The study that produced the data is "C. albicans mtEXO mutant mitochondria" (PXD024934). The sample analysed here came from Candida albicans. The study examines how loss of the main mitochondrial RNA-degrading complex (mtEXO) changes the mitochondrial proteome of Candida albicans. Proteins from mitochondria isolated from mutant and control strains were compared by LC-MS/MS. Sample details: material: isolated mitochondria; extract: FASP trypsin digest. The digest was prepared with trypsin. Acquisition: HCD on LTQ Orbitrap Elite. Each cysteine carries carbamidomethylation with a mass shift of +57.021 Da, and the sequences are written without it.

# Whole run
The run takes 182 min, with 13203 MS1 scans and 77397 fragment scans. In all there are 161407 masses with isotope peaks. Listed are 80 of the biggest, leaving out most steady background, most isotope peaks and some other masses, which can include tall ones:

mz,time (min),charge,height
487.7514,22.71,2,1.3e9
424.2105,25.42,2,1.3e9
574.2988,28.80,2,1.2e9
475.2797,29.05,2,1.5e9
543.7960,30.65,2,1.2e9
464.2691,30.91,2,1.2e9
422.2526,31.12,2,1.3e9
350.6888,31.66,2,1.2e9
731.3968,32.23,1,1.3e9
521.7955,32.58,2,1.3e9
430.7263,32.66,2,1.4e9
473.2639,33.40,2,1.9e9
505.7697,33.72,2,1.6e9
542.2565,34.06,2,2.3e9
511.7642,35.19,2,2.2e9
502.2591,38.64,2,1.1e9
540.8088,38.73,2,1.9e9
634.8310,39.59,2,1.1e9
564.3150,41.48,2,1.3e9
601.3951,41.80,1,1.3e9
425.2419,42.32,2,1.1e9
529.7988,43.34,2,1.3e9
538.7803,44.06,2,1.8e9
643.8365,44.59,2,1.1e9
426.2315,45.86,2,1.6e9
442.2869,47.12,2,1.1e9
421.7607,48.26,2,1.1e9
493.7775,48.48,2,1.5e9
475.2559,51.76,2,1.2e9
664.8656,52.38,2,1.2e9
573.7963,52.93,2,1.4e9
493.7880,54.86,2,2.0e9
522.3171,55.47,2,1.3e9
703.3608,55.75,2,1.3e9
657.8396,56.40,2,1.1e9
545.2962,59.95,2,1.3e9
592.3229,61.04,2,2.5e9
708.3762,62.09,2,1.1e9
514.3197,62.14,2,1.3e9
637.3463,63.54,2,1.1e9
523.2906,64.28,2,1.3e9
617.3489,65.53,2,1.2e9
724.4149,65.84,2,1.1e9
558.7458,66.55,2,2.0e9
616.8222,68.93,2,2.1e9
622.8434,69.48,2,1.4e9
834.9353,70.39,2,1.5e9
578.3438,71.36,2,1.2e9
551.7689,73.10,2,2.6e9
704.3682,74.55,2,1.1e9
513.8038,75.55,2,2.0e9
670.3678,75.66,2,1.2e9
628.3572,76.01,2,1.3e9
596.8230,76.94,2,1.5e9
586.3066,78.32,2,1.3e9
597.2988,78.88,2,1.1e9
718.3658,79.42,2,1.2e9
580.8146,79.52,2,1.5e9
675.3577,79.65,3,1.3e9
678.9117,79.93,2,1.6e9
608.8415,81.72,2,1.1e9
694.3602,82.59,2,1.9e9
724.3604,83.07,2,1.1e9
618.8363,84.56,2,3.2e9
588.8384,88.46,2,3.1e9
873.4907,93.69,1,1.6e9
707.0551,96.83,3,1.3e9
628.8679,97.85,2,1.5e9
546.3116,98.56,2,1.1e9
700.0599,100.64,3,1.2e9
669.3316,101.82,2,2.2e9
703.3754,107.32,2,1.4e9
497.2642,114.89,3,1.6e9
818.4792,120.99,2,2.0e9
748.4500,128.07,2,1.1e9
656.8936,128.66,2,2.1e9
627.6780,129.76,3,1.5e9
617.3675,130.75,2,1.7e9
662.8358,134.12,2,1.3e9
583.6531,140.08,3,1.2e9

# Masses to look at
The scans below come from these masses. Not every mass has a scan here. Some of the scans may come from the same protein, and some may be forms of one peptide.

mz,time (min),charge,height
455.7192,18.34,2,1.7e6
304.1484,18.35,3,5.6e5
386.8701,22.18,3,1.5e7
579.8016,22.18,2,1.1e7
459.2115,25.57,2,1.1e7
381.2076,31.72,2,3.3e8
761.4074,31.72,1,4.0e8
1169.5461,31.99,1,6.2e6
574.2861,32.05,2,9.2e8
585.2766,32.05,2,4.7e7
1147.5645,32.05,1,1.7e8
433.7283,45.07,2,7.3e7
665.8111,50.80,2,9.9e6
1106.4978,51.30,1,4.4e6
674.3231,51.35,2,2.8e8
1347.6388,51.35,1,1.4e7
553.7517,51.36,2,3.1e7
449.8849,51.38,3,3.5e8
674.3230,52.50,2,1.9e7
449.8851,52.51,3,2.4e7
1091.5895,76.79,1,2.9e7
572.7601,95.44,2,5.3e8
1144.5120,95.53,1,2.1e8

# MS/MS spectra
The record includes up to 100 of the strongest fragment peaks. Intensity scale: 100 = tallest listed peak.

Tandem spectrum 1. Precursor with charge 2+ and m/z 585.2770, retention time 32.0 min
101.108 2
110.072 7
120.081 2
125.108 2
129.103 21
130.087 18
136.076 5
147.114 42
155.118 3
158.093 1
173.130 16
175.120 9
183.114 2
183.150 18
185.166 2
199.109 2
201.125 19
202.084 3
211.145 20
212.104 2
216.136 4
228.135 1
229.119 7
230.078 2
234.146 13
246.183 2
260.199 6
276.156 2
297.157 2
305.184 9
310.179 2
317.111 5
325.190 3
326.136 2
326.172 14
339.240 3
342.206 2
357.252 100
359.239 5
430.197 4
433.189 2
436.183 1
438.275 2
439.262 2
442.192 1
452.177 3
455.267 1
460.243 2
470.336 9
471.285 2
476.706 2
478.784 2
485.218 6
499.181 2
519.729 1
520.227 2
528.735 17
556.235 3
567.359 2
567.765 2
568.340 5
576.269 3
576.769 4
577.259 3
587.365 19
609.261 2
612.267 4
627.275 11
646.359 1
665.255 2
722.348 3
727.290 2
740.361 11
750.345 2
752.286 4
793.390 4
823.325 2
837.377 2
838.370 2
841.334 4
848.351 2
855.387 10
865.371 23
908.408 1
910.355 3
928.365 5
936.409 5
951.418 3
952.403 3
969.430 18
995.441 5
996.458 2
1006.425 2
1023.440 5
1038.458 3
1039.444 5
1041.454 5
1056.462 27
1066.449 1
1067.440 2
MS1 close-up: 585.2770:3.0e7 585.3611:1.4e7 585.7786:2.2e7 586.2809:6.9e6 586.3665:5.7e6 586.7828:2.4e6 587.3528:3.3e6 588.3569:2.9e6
Rank 1: LSNDLANDASK with a sodium ion in place of a proton (+21.982 Da); the site is not settled
Chance of being right: 90%
Source protein: 37 kDa cell surface protein (CSP37, P53707)
Peak assignments: {"y1": 147.114, "y10": 1056.462, "b8": 865.371, "y1-H2O": 129.103, "b2": 201.125, "y9": 969.430, "y1-NH3": 130.087, "y10^2": 528.735, "a2": 173.130, "y2": 234.146, "y7": 740.361, "y6": 627.275, "y8": 855.387, "y3": 305.184, "internal-DL": 229.119, "y9^2": 485.218, "y10-NH3": 1039.444, "a10": 995.441, "internal-SND": 317.111, "b10": 1023.440, "b9": 936.409, "y2-H2O": 216.136, "p-NH3^2": 576.769, "b4": 430.197, "y5": 556.235, "p-H2O^2": 576.269, "y10-H2O": 1038.458, "y9-NH3": 952.403, "internal-SN": 202.084, "y9-H2O": 951.418, "y7-H2O": 722.348, "b2-H2O": 183.114, "b8-NH3": 848.351, "internal-ND": 230.078, "y9-NH3^2": 476.706, "y8-H2O": 837.377, "y6-H2O": 609.261, "b3-H2O": 297.157, "imm. K": 101.108, "y10-H2O^2": 519.729, "a9": 908.408, "y4": 442.192, "internal-LAND[+21.9819]": 436.183}

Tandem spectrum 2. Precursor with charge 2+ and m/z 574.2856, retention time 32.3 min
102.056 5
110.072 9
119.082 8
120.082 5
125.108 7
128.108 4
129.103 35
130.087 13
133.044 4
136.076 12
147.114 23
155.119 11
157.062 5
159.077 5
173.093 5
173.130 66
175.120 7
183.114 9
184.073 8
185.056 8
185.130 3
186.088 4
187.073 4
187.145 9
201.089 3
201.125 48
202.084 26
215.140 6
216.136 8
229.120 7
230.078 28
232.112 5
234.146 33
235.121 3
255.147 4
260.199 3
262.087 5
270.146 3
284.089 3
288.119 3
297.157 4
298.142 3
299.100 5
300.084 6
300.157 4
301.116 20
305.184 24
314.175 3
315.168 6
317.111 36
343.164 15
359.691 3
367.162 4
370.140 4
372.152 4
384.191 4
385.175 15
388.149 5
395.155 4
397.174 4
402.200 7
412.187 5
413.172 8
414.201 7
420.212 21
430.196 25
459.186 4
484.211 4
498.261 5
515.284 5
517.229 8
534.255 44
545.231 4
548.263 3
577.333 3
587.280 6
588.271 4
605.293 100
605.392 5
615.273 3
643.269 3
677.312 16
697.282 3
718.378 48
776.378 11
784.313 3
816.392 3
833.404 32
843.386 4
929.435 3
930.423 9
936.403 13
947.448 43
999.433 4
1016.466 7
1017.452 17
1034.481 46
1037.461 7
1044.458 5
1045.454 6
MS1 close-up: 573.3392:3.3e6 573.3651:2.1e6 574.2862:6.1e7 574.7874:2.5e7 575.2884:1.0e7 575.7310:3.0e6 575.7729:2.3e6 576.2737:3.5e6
Relative to scan 1, this peptide measures about 21.98 Da lighter. The peaks in common include scan 1's b2, b4, y1, y2 and y3. Moved by the same mass: that scan's b8 to 843.386, y4 to 420.212, y5 to 534.255, y6 to 605.293, y7 to 718.378.
Rank 1: LSNDLANDASK
Chance of being right: 99%
Source protein: 37 kDa cell surface protein (CSP37, P53707)
Peak assignments: {"y6": 605.293, "a2": 173.130, "b2": 201.125, "y7": 718.378, "y10": 1034.481, "y5": 534.255, "y9": 947.448, "internal-SND": 317.111, "y1-H2O": 129.103, "y2": 234.146, "y8": 833.404, "internal-ND": 230.078, "internal-SN": 202.084, "b4": 430.196, "y3": 305.184, "y1": 147.114, "y4": 420.212, "internal-AND": 301.116, "y10-NH3": 1017.452, "internal-NDL": 343.164, "y1-NH3": 130.087, "b2-H2O": 183.114, "y9-NH3": 930.423, "b4-NH3": 413.172, "internal-SN-H2O": 184.073, "y2-H2O": 216.136, "y5-NH3": 517.229, "internal-NDLA": 414.201, "y10-H2O": 1016.466, "internal-DL": 229.120, "y4-H2O": 402.200, "y6-H2O": 587.280, "b3": 315.168, "b4-H2O": 412.187, "internal-NDAS": 388.149, "internal-AS": 159.077, "internal-SND-H2O": 299.100, "b8": 843.386, "y6-NH3": 588.271, "internal-ANDA": 372.152, "internal-DA": 187.073, "internal-AN": 186.088, "internal-DLA": 300.157, "b3-H2O": 297.157, "internal-LA": 185.130, "y9-H2O": 929.435, "y7^2": 359.691, "b3-NH3": 298.142}

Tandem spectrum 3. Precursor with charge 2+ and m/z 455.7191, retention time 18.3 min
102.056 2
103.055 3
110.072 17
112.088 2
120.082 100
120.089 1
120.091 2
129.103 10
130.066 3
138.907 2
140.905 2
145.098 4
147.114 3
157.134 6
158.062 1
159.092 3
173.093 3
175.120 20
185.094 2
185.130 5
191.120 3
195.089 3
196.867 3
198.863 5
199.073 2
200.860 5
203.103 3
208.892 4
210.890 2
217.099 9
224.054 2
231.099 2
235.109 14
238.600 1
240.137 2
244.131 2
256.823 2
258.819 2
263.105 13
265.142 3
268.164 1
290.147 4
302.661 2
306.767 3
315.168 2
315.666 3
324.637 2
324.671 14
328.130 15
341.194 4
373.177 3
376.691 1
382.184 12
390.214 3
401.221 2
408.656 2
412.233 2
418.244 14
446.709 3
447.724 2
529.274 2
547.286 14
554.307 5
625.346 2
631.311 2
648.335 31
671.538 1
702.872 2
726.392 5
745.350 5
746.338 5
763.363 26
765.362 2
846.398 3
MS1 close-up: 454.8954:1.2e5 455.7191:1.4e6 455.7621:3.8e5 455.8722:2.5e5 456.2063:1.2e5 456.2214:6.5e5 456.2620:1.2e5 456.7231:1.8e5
Rank 1: FDTEKDR
Chance of being right: 99%
Source protein: 37 kDa cell surface protein (CSP37, P53707)
Peak assignments: {"imm. F": 120.082, "y5": 648.335, "y6": 763.363, "y1": 175.120, "y5^2": 324.671, "y3": 418.244, "y4": 547.286, "a2": 235.109, "b2": 263.105, "y6^2": 382.184, "y6-NH3": 746.338, "y6-H2O": 745.350, "y2": 290.147, "internal-TE-CO": 203.103, "p-H2O^2": 446.709, "y6-H2O^2": 373.177, "y5-H2O^2": 315.666, "y4-H2O^2": 265.142, "imm. R-NH3": 112.088, "internal-TE": 231.099, "y4-H2O": 529.274, "y5-NH3": 631.311, "imm. E": 102.056, "internal-KD": 244.131, "y3-NH3": 401.221}

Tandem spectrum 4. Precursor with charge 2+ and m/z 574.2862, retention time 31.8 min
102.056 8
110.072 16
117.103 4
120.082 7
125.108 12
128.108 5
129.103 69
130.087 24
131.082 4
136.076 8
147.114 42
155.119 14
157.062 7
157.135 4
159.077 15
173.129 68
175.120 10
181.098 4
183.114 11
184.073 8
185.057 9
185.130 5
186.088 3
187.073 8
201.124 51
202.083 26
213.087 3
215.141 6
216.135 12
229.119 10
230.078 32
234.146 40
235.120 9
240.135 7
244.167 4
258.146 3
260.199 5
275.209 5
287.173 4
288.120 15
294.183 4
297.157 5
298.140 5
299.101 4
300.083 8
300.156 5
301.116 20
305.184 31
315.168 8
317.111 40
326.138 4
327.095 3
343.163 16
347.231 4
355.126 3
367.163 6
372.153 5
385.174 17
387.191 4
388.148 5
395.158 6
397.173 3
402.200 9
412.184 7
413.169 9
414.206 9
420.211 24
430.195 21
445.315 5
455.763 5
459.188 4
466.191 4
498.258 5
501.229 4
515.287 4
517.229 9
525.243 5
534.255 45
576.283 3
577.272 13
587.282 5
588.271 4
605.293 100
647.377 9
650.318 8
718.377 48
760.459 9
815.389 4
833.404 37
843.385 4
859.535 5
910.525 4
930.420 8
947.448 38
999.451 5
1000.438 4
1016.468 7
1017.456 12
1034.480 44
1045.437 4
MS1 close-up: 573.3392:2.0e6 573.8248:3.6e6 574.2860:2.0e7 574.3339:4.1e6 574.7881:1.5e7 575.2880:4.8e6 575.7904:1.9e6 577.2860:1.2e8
Same precursor as scan 2. The peaks in common include scan 2's y3, y4, y5, y6, y7, y8, y9 and y10.
Rank 1: LSNDLANDASK
Chance of being right: 99%
Source protein: 37 kDa cell surface protein (CSP37, P53707)
Peak assignments: {"y6": 605.293, "y1-H2O": 129.103, "a2": 173.129, "b2": 201.124, "y7": 718.377, "y5": 534.255, "y10": 1034.480, "y1": 147.114, "y2": 234.146, "internal-SND": 317.111, "y9": 947.448, "y8": 833.404, "internal-ND": 230.078, "y3": 305.184, "internal-SN": 202.083, "y1-NH3": 130.087, "y4": 420.211, "b4": 430.195, "internal-AND": 301.116, "internal-NDL": 343.163, "y10-NH3": 1017.456, "y2-H2O": 216.135, "b2-H2O": 183.114, "internal-DL": 229.119, "y5-NH3": 517.229, "b4-NH3": 413.169, "y4-H2O": 402.200, "internal-SN-H2O": 184.073, "y9-NH3": 930.420, "b3": 315.168, "internal-DA": 187.073, "y10-H2O": 1016.468, "b4-H2O": 412.184, "b3-H2O": 297.157, "internal-DLA": 300.156, "b3-NH3": 298.140, "internal-ANDA": 372.153, "internal-LA": 185.130, "internal-NDAS": 388.148, "y6-H2O": 587.282, "y6-NH3": 588.271, "b8": 843.385, "internal-SND-H2O": 299.101, "internal-LA-CO": 157.135, "y8-H2O": 815.389, "a3": 287.173, "internal-AN": 186.088}
Further peaks fit a co-eluting peptide: TGEVLSDGIKK/2 at m/z 573.82, with b2 159.077, y2 275.209, b3 288.120, b4 387.191, y4 445.315, y6 647.377, y7 760.459, y8 859.535

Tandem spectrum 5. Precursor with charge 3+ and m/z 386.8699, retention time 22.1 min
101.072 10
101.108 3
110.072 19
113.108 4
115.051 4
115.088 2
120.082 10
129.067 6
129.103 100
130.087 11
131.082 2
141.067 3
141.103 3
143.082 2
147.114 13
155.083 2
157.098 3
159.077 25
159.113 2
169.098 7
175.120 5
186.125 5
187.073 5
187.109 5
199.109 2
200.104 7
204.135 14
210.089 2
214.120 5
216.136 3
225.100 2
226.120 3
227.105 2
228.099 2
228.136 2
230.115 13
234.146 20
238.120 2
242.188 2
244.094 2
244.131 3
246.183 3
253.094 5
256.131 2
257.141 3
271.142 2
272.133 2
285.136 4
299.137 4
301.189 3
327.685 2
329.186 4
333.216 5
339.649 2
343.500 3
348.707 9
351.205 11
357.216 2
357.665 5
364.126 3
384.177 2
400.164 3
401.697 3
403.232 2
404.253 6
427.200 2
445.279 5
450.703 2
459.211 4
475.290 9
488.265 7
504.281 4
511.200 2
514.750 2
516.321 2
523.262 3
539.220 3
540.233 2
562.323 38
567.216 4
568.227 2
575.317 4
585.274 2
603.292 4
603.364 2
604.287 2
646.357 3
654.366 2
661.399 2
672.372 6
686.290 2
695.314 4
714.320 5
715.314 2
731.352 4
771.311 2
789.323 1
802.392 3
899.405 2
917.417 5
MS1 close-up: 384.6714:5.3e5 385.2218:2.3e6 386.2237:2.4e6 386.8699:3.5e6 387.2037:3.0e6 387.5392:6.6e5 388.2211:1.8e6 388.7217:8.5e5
Rank 1: LKDAQDHFGK
Chance of being right: 99%
Source protein: 37 kDa cell surface protein (CSP37, P53707)
Peak assignments: {"y1-H2O": 129.103, "imm. H": 110.072, "y2": 204.135, "y1": 147.114, "y3": 351.205, "y1-NH3": 130.087, "imm. Q": 101.072, "imm. F": 120.082, "y4": 488.265, "y6-NH3^2": 357.665, "y6-NH3": 714.320, "y2-H2O": 186.125, "y2-NH3": 187.109, "y8": 917.417, "y5": 603.292, "y8^2": 459.211, "y6": 731.352, "y7^2": 401.697, "y7": 802.392, "y9^2": 523.262, "imm. K": 101.108, "internal-DHF": 400.164, "y8-NH3^2": 450.703, "y8-H2O": 899.405, "y9-NH3^2": 514.750, "b3": 357.216, "b2": 242.188}
Further peaks fit a co-eluting peptide: GAAATIDR/2 at m/z 387.71, with b2 129.067, y1 175.120, b3 200.104, b4 271.142, y3 403.232, y4 504.281, y5 575.317, y6 646.357

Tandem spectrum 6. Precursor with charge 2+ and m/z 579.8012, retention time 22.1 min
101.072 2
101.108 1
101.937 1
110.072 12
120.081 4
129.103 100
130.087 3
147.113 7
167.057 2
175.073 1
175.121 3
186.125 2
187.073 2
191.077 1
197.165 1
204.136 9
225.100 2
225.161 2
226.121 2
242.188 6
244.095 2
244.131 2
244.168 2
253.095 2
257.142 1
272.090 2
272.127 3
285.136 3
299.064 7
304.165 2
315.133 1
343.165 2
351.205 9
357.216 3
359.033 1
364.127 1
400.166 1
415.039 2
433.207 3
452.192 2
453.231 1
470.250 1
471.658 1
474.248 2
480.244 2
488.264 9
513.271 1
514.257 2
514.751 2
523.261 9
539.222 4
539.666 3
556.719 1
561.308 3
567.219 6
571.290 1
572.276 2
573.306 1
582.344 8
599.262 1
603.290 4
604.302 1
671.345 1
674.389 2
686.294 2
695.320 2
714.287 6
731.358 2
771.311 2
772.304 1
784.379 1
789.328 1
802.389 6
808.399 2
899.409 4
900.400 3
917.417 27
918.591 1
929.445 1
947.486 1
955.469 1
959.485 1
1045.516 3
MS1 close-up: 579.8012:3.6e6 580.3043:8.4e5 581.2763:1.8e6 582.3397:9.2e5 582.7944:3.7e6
Same neutral mass as scan 5, at another charge and at about the same time. The peaks in common include that scan's y2, y3, y4, y5, y6, y7, y8 and y9^2.
Rank 1: LKDAQDHFGK
Chance of being right: 99%
Source protein: 37 kDa cell surface protein (CSP37, P53707)
Peak assignments: {"y1-H2O": 129.103, "y8": 917.417, "imm. H": 110.072, "y4": 488.264, "y2": 204.136, "y3": 351.205, "y9^2": 523.261, "y1": 147.113, "y7": 802.389, "b2": 242.188, "y8-H2O": 899.409, "imm. F": 120.081, "y5": 603.290, "y1-NH3": 130.087, "y9": 1045.516, "b3": 357.216, "b2-NH3": 225.161, "y2-H2O": 186.125, "y9-NH3^2": 514.751, "imm. Q": 101.072, "b7": 808.399, "y6": 731.358, "internal-AQDH": 452.192, "y9-H2O^2": 514.257, "y7-H2O": 784.379, "b6": 671.345, "imm. K": 101.108, "p-NH3^2": 571.290, "internal-DHF": 400.166, "b8": 955.469, "y4-H2O": 470.250, "internal-DAQ": 315.133}

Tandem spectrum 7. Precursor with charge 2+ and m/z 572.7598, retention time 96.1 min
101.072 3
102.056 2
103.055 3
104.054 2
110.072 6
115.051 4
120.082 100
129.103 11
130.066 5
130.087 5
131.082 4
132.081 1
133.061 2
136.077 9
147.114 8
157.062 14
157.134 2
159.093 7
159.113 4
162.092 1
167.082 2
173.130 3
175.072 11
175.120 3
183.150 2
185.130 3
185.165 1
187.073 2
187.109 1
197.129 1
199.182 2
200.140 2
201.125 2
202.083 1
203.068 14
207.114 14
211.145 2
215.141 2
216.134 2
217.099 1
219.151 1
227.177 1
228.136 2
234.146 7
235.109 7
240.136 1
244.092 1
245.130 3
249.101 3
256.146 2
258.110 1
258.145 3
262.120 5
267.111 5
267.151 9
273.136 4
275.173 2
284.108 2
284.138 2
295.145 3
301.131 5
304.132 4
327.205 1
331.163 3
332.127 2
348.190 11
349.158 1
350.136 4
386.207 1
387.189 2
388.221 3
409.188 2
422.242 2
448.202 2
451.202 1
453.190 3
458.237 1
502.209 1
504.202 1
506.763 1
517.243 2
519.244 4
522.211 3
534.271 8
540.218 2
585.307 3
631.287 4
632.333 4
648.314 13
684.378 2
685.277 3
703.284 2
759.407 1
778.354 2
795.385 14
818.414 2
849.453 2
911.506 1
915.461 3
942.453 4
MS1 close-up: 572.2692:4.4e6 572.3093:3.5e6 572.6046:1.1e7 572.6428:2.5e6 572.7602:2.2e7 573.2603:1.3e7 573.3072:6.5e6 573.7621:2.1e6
Rank 1: SDFFNWNSK
Chance of being right: 99%
Source protein: 37 kDa cell surface protein (CSP37, P53707)
Peak assignments: {"imm. F": 120.082, "b2": 203.068, "y6": 795.385, "y5": 648.314, "y1-H2O": 129.103, "y3": 348.190, "a2": 175.072, "internal-FF-CO": 267.151, "y1": 147.114, "y4": 534.271, "imm. W": 159.093, "y2": 234.146, "internal-NW": 301.131, "internal-FN": 262.120, "y1-NH3": 130.087, "y7": 942.453, "b3": 350.136, "y5-NH3": 631.287, "internal-NW-CO": 273.136, "y3-NH3": 331.163, "internal-FF": 295.145, "y4-NH3": 517.243, "internal-FFN": 409.188, "y6-NH3": 778.354, "y2-H2O": 216.134, "b3-H2O": 332.127, "internal-FNW": 448.202, "internal-NWNS": 502.209, "internal-NS": 202.083}

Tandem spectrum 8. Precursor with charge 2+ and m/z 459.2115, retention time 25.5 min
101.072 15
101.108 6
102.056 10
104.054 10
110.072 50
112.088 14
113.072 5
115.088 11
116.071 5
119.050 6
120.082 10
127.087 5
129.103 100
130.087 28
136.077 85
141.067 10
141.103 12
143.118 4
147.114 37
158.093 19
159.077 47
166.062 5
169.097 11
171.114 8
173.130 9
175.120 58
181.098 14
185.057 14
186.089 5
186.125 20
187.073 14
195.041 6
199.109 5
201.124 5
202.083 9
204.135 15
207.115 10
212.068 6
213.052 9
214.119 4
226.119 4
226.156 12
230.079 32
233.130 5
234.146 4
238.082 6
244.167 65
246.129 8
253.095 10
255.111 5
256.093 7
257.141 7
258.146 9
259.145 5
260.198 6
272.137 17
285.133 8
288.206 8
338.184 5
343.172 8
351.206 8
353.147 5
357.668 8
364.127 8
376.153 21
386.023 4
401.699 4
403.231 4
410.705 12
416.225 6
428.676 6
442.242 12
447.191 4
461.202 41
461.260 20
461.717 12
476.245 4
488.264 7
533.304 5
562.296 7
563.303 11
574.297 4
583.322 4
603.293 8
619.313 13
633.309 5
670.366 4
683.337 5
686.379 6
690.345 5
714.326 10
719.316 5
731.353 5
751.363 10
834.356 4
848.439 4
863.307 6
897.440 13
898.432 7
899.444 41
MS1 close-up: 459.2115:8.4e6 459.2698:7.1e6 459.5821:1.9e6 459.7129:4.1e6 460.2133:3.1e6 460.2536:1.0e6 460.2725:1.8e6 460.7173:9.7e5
Relative to scan 6, the neutral mass is about 241.18 Da lighter. The peaks in common include that scan's y1, y2, y3, y4, y5 and y6.
Rank 1: DAQDHFGK
Chance of being right: 99%
Source protein: 37 kDa cell surface protein (CSP37, P53707)
Peak assignments: {"y1-H2O": 129.103, "imm. H": 110.072, "a2": 159.077, "y1": 147.114, "y1-NH3": 130.087, "y2-H2O": 186.125, "imm. Q": 101.072, "y2": 204.135, "b2": 187.073, "imm. F": 120.082, "y6-NH3": 714.326, "y6-NH3^2": 357.668, "y3": 351.206, "y5": 603.293, "y4": 488.264, "imm. K": 101.108, "y6": 731.353, "y7^2": 401.699}

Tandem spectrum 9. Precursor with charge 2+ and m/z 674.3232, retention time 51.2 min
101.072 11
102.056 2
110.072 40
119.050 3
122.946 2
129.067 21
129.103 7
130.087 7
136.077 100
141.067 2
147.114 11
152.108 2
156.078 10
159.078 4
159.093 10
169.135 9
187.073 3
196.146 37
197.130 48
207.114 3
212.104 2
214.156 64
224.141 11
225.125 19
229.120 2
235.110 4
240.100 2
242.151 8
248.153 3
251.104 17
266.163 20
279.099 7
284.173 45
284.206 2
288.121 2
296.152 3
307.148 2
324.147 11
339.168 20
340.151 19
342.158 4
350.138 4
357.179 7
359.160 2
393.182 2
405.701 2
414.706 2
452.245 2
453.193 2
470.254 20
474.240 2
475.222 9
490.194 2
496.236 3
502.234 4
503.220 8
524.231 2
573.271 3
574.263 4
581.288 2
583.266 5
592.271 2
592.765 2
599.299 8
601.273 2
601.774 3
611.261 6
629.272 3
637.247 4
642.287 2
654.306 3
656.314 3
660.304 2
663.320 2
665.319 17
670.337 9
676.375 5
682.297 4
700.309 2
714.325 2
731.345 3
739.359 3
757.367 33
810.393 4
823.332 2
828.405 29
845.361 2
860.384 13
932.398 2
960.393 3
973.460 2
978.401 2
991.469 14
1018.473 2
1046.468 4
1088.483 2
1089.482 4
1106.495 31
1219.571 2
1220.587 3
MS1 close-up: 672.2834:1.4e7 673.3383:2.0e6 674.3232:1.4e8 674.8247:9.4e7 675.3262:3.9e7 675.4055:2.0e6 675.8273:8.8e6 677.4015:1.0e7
Rank 1: QIDYASAEWHK
Chance of being right: 99%
Source protein: 37 kDa cell surface protein (CSP37, P53707)
Peak assignments: {"imm. Y": 136.077, "a2": 214.156, "y2": 284.173, "imm. H": 110.072, "y6": 757.367, "y9": 1106.495, "y7": 828.405, "y3": 470.254, "y2-H2O": 266.163, "b3-H2O": 339.168, "b2-NH3": 225.125, "b3-NH3": 340.151, "internal-DY-CO": 251.104, "p-H2O^2": 665.319, "y8": 991.469, "b8-H2O": 860.384, "internal-WH": 324.147, "a1": 101.072, "y1": 147.114, "b2-H2O": 224.141, "imm. W": 159.093, "y5": 670.337, "b4-NH3": 503.220, "b2": 242.151, "y4": 599.299, "y1-H2O": 129.103, "y1-NH3": 130.087, "internal-DY": 279.099, "b3": 357.179, "b4-H2O": 502.234, "b9-H2O": 1046.468, "y7-H2O": 810.393, "internal-YA": 235.110, "internal-AS": 159.078, "internal-DYA": 350.138, "internal-WH-CO": 296.152, "y6-H2O": 739.359, "b10^2+i": 601.774, "b5-H2O": 573.271, "internal-YA-CO": 207.114, "y8^2": 496.236, "b7-H2O": 731.345, "y9-H2O": 1088.483, "internal-EWH": 453.193, "internal-SAE": 288.121, "y4-H2O": 581.288, "internal-AS-H2O": 141.067, "b10^2": 601.273, "b6-H2O": 660.304, "imm. E": 102.056, "internal-ASAE": 359.160, "y7^2": 414.706, "internal-AEWH": 524.231, "y10": 1219.571, "internal-YASA": 393.182, "internal-ID": 229.120, "y8-H2O": 973.460, "b10-H2O^2": 592.271, "y3-H2O": 452.245, "y7-H2O^2": 405.701}

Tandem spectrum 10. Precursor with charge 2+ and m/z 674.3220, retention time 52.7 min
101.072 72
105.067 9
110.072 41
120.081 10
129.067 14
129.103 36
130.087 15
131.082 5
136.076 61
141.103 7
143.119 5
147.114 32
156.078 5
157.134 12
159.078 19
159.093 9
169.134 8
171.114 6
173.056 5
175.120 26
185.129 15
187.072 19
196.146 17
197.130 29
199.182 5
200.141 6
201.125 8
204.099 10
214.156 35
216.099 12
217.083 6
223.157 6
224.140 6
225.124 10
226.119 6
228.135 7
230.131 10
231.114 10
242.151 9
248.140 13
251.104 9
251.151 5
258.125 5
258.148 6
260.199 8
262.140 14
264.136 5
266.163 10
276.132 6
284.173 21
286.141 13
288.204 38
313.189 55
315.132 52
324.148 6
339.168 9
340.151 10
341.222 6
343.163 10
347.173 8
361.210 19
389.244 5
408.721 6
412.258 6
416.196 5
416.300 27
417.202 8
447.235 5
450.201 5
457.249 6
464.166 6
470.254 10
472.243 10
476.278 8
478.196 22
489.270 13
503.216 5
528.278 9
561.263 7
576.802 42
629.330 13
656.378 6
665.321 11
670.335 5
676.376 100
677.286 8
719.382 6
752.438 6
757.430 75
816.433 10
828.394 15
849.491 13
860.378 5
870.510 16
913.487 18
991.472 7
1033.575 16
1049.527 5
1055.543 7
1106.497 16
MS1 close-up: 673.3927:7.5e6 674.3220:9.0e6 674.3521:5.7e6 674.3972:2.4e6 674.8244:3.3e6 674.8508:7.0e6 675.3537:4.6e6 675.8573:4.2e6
The same precursor as scan 9. Recurring here: scan 9's b2, y1, y2, y3, y5, y8 and y9.
Rank 1: QIDYASAEWHK
Chance of being right: 99%
Source protein: 37 kDa cell surface protein (CSP37, P53707)
Peak assignments: {"a1": 101.072, "imm. Y": 136.076, "imm. H": 110.072, "y1-H2O": 129.103, "a2": 214.156, "y1": 147.114, "y2": 284.173, "y9": 1106.497, "y1-NH3": 130.087, "p-H2O^2": 665.321, "y3": 470.254, "b2-NH3": 225.124, "y2-H2O": 266.163, "b3-NH3": 340.151, "b3-H2O": 339.168, "imm. W": 159.093, "b2": 242.151, "y8": 991.472, "b2-H2O": 224.140, "y5": 670.335, "b8-H2O": 860.378, "b4-NH3": 503.216}

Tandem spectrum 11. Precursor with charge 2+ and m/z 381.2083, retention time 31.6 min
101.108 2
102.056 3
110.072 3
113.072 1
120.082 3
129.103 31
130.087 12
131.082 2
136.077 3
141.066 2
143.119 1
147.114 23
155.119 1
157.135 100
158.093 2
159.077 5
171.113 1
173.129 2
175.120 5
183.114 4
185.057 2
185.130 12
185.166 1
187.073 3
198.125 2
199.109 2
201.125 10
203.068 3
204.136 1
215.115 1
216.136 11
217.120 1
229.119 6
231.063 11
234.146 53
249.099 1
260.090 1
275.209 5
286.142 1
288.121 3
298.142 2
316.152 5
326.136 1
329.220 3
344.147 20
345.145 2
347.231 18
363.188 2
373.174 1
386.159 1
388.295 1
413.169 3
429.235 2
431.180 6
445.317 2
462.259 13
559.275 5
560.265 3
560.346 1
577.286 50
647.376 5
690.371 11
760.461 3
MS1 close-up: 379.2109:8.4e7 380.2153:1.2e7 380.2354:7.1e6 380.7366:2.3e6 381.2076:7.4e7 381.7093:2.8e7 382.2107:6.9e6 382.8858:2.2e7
Rank 1: ALDDLSK
Chance of being right: 99%
Source protein: 37 kDa cell surface protein (CSP37, P53707)
Peak assignments: {"a2": 157.135, "y2": 234.146, "y5": 577.286, "y1-H2O": 129.103, "y1": 147.114, "internal-LDD": 344.147, "y3": 347.231, "y4": 462.259, "y1-NH3": 130.087, "b2": 185.130, "y2-H2O": 216.136, "y6": 690.371, "internal-DD": 231.063, "internal-LS": 201.125, "internal-DDLS": 431.180, "internal-LD": 229.119, "internal-DLS": 316.152, "y5-H2O": 559.275, "internal-LS-H2O": 183.114, "internal-DD-CO": 203.068, "y5-NH3": 560.265, "y3-H2O": 329.220, "internal-LS-CO": 173.129, "imm. K": 101.108, "internal-DLS-H2O": 298.142, "y2-NH3": 217.120}

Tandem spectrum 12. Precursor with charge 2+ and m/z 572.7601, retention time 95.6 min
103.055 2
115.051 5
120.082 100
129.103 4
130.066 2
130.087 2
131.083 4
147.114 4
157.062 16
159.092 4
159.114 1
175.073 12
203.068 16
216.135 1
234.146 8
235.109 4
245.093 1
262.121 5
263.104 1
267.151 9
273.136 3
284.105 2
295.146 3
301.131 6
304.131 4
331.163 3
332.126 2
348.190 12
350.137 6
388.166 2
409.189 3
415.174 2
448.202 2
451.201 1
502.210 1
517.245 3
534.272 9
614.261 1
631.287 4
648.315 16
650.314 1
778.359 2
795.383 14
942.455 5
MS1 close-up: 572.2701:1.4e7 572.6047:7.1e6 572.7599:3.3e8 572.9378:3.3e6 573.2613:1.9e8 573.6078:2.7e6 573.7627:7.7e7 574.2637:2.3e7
Same precursor as scan 7. Shared peaks include that scan's b3, y1, y2, y3, y4, y5, y6 and y7.
Rank 1: SDFFNWNSK
Chance of being right: 99%
Source protein: 37 kDa cell surface protein (CSP37, P53707)
Peak assignments: {"imm. F": 120.082, "y5": 648.315, "b2": 203.068, "y6": 795.383, "a2": 175.073, "y3": 348.190, "y4": 534.272, "internal-FF-CO": 267.151, "y2": 234.146, "internal-NW": 301.131, "b3": 350.137, "y7": 942.455, "internal-FN": 262.121, "y5-NH3": 631.287, "internal-DF-CO": 235.109, "y1": 147.114, "imm. W": 159.092, "y1-H2O": 129.103, "internal-FF": 295.146, "y3-NH3": 331.163, "y4-NH3": 517.245, "internal-NW-CO": 273.136, "internal-FFN": 409.189, "internal-NWN": 415.174, "y1-NH3": 130.087, "y6-NH3": 778.359, "b3-H2O": 332.126, "internal-FNW": 448.202, "internal-WNS": 388.166, "internal-NWNS": 502.210, "y2-H2O": 216.135, "internal-DF": 263.104}

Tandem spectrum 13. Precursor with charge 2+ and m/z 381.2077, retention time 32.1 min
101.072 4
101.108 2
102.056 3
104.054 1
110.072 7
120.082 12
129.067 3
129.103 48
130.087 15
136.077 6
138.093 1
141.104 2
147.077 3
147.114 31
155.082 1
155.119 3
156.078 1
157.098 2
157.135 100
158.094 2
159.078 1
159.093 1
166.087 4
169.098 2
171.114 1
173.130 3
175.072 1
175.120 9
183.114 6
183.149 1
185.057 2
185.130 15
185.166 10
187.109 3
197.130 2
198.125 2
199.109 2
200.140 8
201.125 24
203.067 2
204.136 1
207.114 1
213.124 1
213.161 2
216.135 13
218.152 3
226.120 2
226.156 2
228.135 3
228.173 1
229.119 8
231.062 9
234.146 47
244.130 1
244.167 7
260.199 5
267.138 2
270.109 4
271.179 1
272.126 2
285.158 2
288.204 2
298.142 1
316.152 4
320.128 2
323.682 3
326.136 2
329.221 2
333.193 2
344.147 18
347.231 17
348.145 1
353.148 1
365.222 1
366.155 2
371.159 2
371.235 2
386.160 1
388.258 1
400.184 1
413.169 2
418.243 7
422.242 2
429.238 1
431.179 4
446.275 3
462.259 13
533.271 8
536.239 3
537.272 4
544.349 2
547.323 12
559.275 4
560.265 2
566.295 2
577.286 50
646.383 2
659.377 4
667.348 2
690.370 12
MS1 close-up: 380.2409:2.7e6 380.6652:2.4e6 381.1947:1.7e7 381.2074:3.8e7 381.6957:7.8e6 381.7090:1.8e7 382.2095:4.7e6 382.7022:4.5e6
Same precursor as scan 11. Recurring here: that scan's b2, y1, y2, y3, y4, y5 and y6.
Rank 1: ALDDLSK
Chance of being right: 99%
Source protein: 37 kDa cell surface protein (CSP37, P53707)
Peak assignments: {"a2": 157.135, "y5": 577.286, "y1-H2O": 129.103, "y2": 234.146, "y1": 147.114, "internal-LS": 201.125, "internal-LDD": 344.147, "y3": 347.231, "y1-NH3": 130.087, "b2": 185.130, "y4": 462.259, "y2-H2O": 216.135, "y6": 690.370, "internal-DD": 231.062, "internal-LD": 229.119, "internal-LS-H2O": 183.114, "internal-DLS": 316.152, "internal-DDLS": 431.179, "y5-H2O": 559.275, "internal-LS-CO": 173.130, "internal-DD-CO": 203.067, "y5-NH3": 560.265, "imm. K": 101.108, "y3-H2O": 329.221, "internal-DLS-H2O": 298.142}

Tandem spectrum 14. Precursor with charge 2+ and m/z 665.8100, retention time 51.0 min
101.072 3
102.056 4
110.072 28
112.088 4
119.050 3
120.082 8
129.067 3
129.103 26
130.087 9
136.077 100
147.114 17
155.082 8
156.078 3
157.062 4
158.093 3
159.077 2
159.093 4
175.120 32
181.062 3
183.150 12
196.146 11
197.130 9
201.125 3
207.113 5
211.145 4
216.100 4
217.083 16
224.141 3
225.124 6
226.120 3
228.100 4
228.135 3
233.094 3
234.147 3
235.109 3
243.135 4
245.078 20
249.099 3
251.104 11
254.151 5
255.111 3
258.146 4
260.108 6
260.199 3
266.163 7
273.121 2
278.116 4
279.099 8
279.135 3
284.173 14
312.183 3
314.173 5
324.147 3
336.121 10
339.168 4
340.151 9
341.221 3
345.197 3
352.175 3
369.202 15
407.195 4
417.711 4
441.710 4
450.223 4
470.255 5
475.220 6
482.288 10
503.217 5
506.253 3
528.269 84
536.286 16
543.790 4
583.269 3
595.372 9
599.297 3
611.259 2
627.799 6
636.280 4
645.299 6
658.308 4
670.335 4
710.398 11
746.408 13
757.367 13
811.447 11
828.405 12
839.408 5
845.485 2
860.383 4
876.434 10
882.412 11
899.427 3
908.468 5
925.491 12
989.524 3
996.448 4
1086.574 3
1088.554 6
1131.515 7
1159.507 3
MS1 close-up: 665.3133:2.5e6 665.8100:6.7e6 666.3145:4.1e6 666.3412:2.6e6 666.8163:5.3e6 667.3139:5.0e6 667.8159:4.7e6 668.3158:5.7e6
Against scan 10, this peptide measures about 17.02 Da lighter. Recurring here: scan 10's y1, y2, y3 and y5. Moved by the same mass: that scan's b2 to 225.124.
Rank 1: [-17.0265]-QIDYASAEWHK
Chance of being right: 99%
Source protein: 37 kDa cell surface protein (CSP37, P53707)
Peak assignments: {"imm. Y": 136.077, "imm. H": 110.072, "y1-H2O": 129.103, "y1": 147.114, "y2": 284.173, "y6": 757.367, "y7": 828.405, "a2": 197.130, "b3": 340.151, "y1-NH3": 130.087, "y2-H2O": 266.163, "a4": 475.220, "b2": 225.124, "y3": 470.255, "b4": 503.217, "b2-H2O": 207.113, "y5": 670.335, "imm. E": 102.056, "imm. W": 159.093, "imm. Q": 101.072, "y4": 599.297}

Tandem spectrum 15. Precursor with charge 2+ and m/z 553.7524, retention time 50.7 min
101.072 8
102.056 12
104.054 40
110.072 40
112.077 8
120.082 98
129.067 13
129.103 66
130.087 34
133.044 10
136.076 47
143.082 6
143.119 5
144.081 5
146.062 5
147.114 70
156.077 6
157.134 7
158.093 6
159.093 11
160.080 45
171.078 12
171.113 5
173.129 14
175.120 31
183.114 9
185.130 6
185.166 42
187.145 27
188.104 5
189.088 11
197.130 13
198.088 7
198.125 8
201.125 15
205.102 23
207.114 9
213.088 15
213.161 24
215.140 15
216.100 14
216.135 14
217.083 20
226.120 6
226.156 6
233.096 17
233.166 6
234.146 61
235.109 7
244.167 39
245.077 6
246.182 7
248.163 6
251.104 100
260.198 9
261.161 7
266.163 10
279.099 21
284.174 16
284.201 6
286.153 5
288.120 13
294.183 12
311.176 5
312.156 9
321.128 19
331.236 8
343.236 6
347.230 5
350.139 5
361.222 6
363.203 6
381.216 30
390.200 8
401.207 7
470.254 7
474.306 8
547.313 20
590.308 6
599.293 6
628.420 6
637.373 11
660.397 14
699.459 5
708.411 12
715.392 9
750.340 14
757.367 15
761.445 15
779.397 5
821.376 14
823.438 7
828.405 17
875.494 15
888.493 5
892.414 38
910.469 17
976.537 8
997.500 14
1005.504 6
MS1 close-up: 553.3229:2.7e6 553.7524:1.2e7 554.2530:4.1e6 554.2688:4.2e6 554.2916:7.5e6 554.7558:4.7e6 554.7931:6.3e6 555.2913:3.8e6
Against scan 10, the neutral mass is about 241.14 Da lighter. The peaks in common include that scan's y1, y2 and y3.
Rank 1: DYASAEWHK
Chance of being right: 85%
Source protein: 37 kDa cell surface protein (CSP37, P53707)
Peak assignments: {"a2": 251.104, "y1": 147.114, "y1-H2O": 129.103, "imm. Y": 136.076, "imm. H": 110.072, "y1-NH3": 130.087, "b2": 279.099, "y7": 828.405, "y2": 284.174, "y6": 757.367, "internal-SAE": 288.120, "imm. E": 102.056, "imm. W": 159.093, "y2-H2O": 266.163, "y3": 470.254, "y4": 599.293, "b3": 350.139}

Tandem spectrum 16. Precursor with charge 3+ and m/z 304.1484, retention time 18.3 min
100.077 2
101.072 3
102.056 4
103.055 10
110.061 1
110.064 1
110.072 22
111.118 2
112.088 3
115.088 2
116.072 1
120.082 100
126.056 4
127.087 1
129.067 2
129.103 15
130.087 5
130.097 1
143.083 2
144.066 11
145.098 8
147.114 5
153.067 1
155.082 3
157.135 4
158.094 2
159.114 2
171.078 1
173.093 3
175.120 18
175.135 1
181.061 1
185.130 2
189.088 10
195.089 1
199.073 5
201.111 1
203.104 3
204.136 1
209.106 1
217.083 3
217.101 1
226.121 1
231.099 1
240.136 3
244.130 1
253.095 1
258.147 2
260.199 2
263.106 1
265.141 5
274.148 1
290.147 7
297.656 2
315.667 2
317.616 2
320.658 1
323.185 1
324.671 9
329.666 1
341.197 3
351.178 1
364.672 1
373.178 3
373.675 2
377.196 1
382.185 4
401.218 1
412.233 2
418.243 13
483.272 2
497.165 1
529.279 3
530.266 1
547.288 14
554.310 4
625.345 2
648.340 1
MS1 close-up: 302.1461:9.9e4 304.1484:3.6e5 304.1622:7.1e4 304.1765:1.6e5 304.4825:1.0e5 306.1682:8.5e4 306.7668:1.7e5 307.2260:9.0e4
The same neutral mass as scan 3, in a different charge state and at about the same time. Shared peaks include scan 3's b2, y1, y2, y3, y4, y5, y5^2 and y6^2.
Rank 1: FDTEKDR
Chance of being right: 99%
Source protein: 37 kDa cell surface protein (CSP37, P53707)
Peak assignments: {"imm. F": 120.082, "y1": 175.120, "y4": 547.288, "y3": 418.243, "internal-DT-CO": 189.088, "y5^2": 324.671, "y2": 290.147, "y4-H2O^2": 265.141, "internal-DT-H2O": 199.073, "imm. E": 102.056, "y6^2": 382.185, "y6-H2O^2": 373.178, "internal-TE-CO": 203.104, "internal-DT": 217.083, "y4-H2O": 529.279, "internal-EK-H2O": 240.136, "imm. R-NH3": 112.088, "y1-NH3": 158.094, "y5-H2O^2": 315.667, "y6-NH3^2": 373.675, "internal-EK": 258.147, "internal-TE": 231.099, "y5": 648.340, "y3-NH3^2": 201.111, "y3-NH3": 401.218, "b2": 263.106, "y4^2": 274.148, "internal-KD": 244.130}

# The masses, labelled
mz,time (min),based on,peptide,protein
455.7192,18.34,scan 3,FDTEKDR,CSP37
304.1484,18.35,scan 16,FDTEKDR,CSP37
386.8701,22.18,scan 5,LKDAQDHFGK,CSP37
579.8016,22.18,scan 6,LKDAQDHFGK,CSP37
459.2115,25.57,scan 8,DAQDHFGK,CSP37
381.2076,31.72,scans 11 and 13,ALDDLSK,CSP37
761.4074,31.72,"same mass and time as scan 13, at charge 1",ALDDLSK,CSP37
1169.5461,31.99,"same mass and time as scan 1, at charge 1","LSNDLANDASK and a sodium ion in place of a proton (+21.982 Da), position not fixed by the fragments",CSP37
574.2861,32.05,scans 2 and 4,LSNDLANDASK,CSP37
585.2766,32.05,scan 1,"LSNDLANDASK plus a sodium ion in place of a proton (+21.982 Da), site not determined",CSP37
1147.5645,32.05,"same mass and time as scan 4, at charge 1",LSNDLANDASK,CSP37
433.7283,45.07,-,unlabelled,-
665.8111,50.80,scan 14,[-17.0265]-QIDYASAEWHK,CSP37
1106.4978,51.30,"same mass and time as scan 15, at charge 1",DYASAEWHK,CSP37
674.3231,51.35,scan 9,QIDYASAEWHK,CSP37
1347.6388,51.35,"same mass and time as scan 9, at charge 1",QIDYASAEWHK,CSP37
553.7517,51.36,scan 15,DYASAEWHK,CSP37
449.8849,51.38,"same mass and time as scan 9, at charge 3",QIDYASAEWHK,CSP37
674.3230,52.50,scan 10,QIDYASAEWHK,CSP37
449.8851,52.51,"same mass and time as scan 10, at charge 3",QIDYASAEWHK,CSP37
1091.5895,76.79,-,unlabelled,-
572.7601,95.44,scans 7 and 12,SDFFNWNSK,CSP37
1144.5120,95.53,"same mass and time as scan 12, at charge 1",SDFFNWNSK,CSP37

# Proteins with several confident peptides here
- Scans 1, 2, 3, 4, 5, 6, 7, 8, 9, 10, 11, 12, 13, 14, 15 and 16: 8 peptides of 37 kDa cell surface protein (CSP37, P53707). These scans cover residues 182-190, 209-219, 231-237, 250-256, 271-281 and 285-294 of its 321 residues.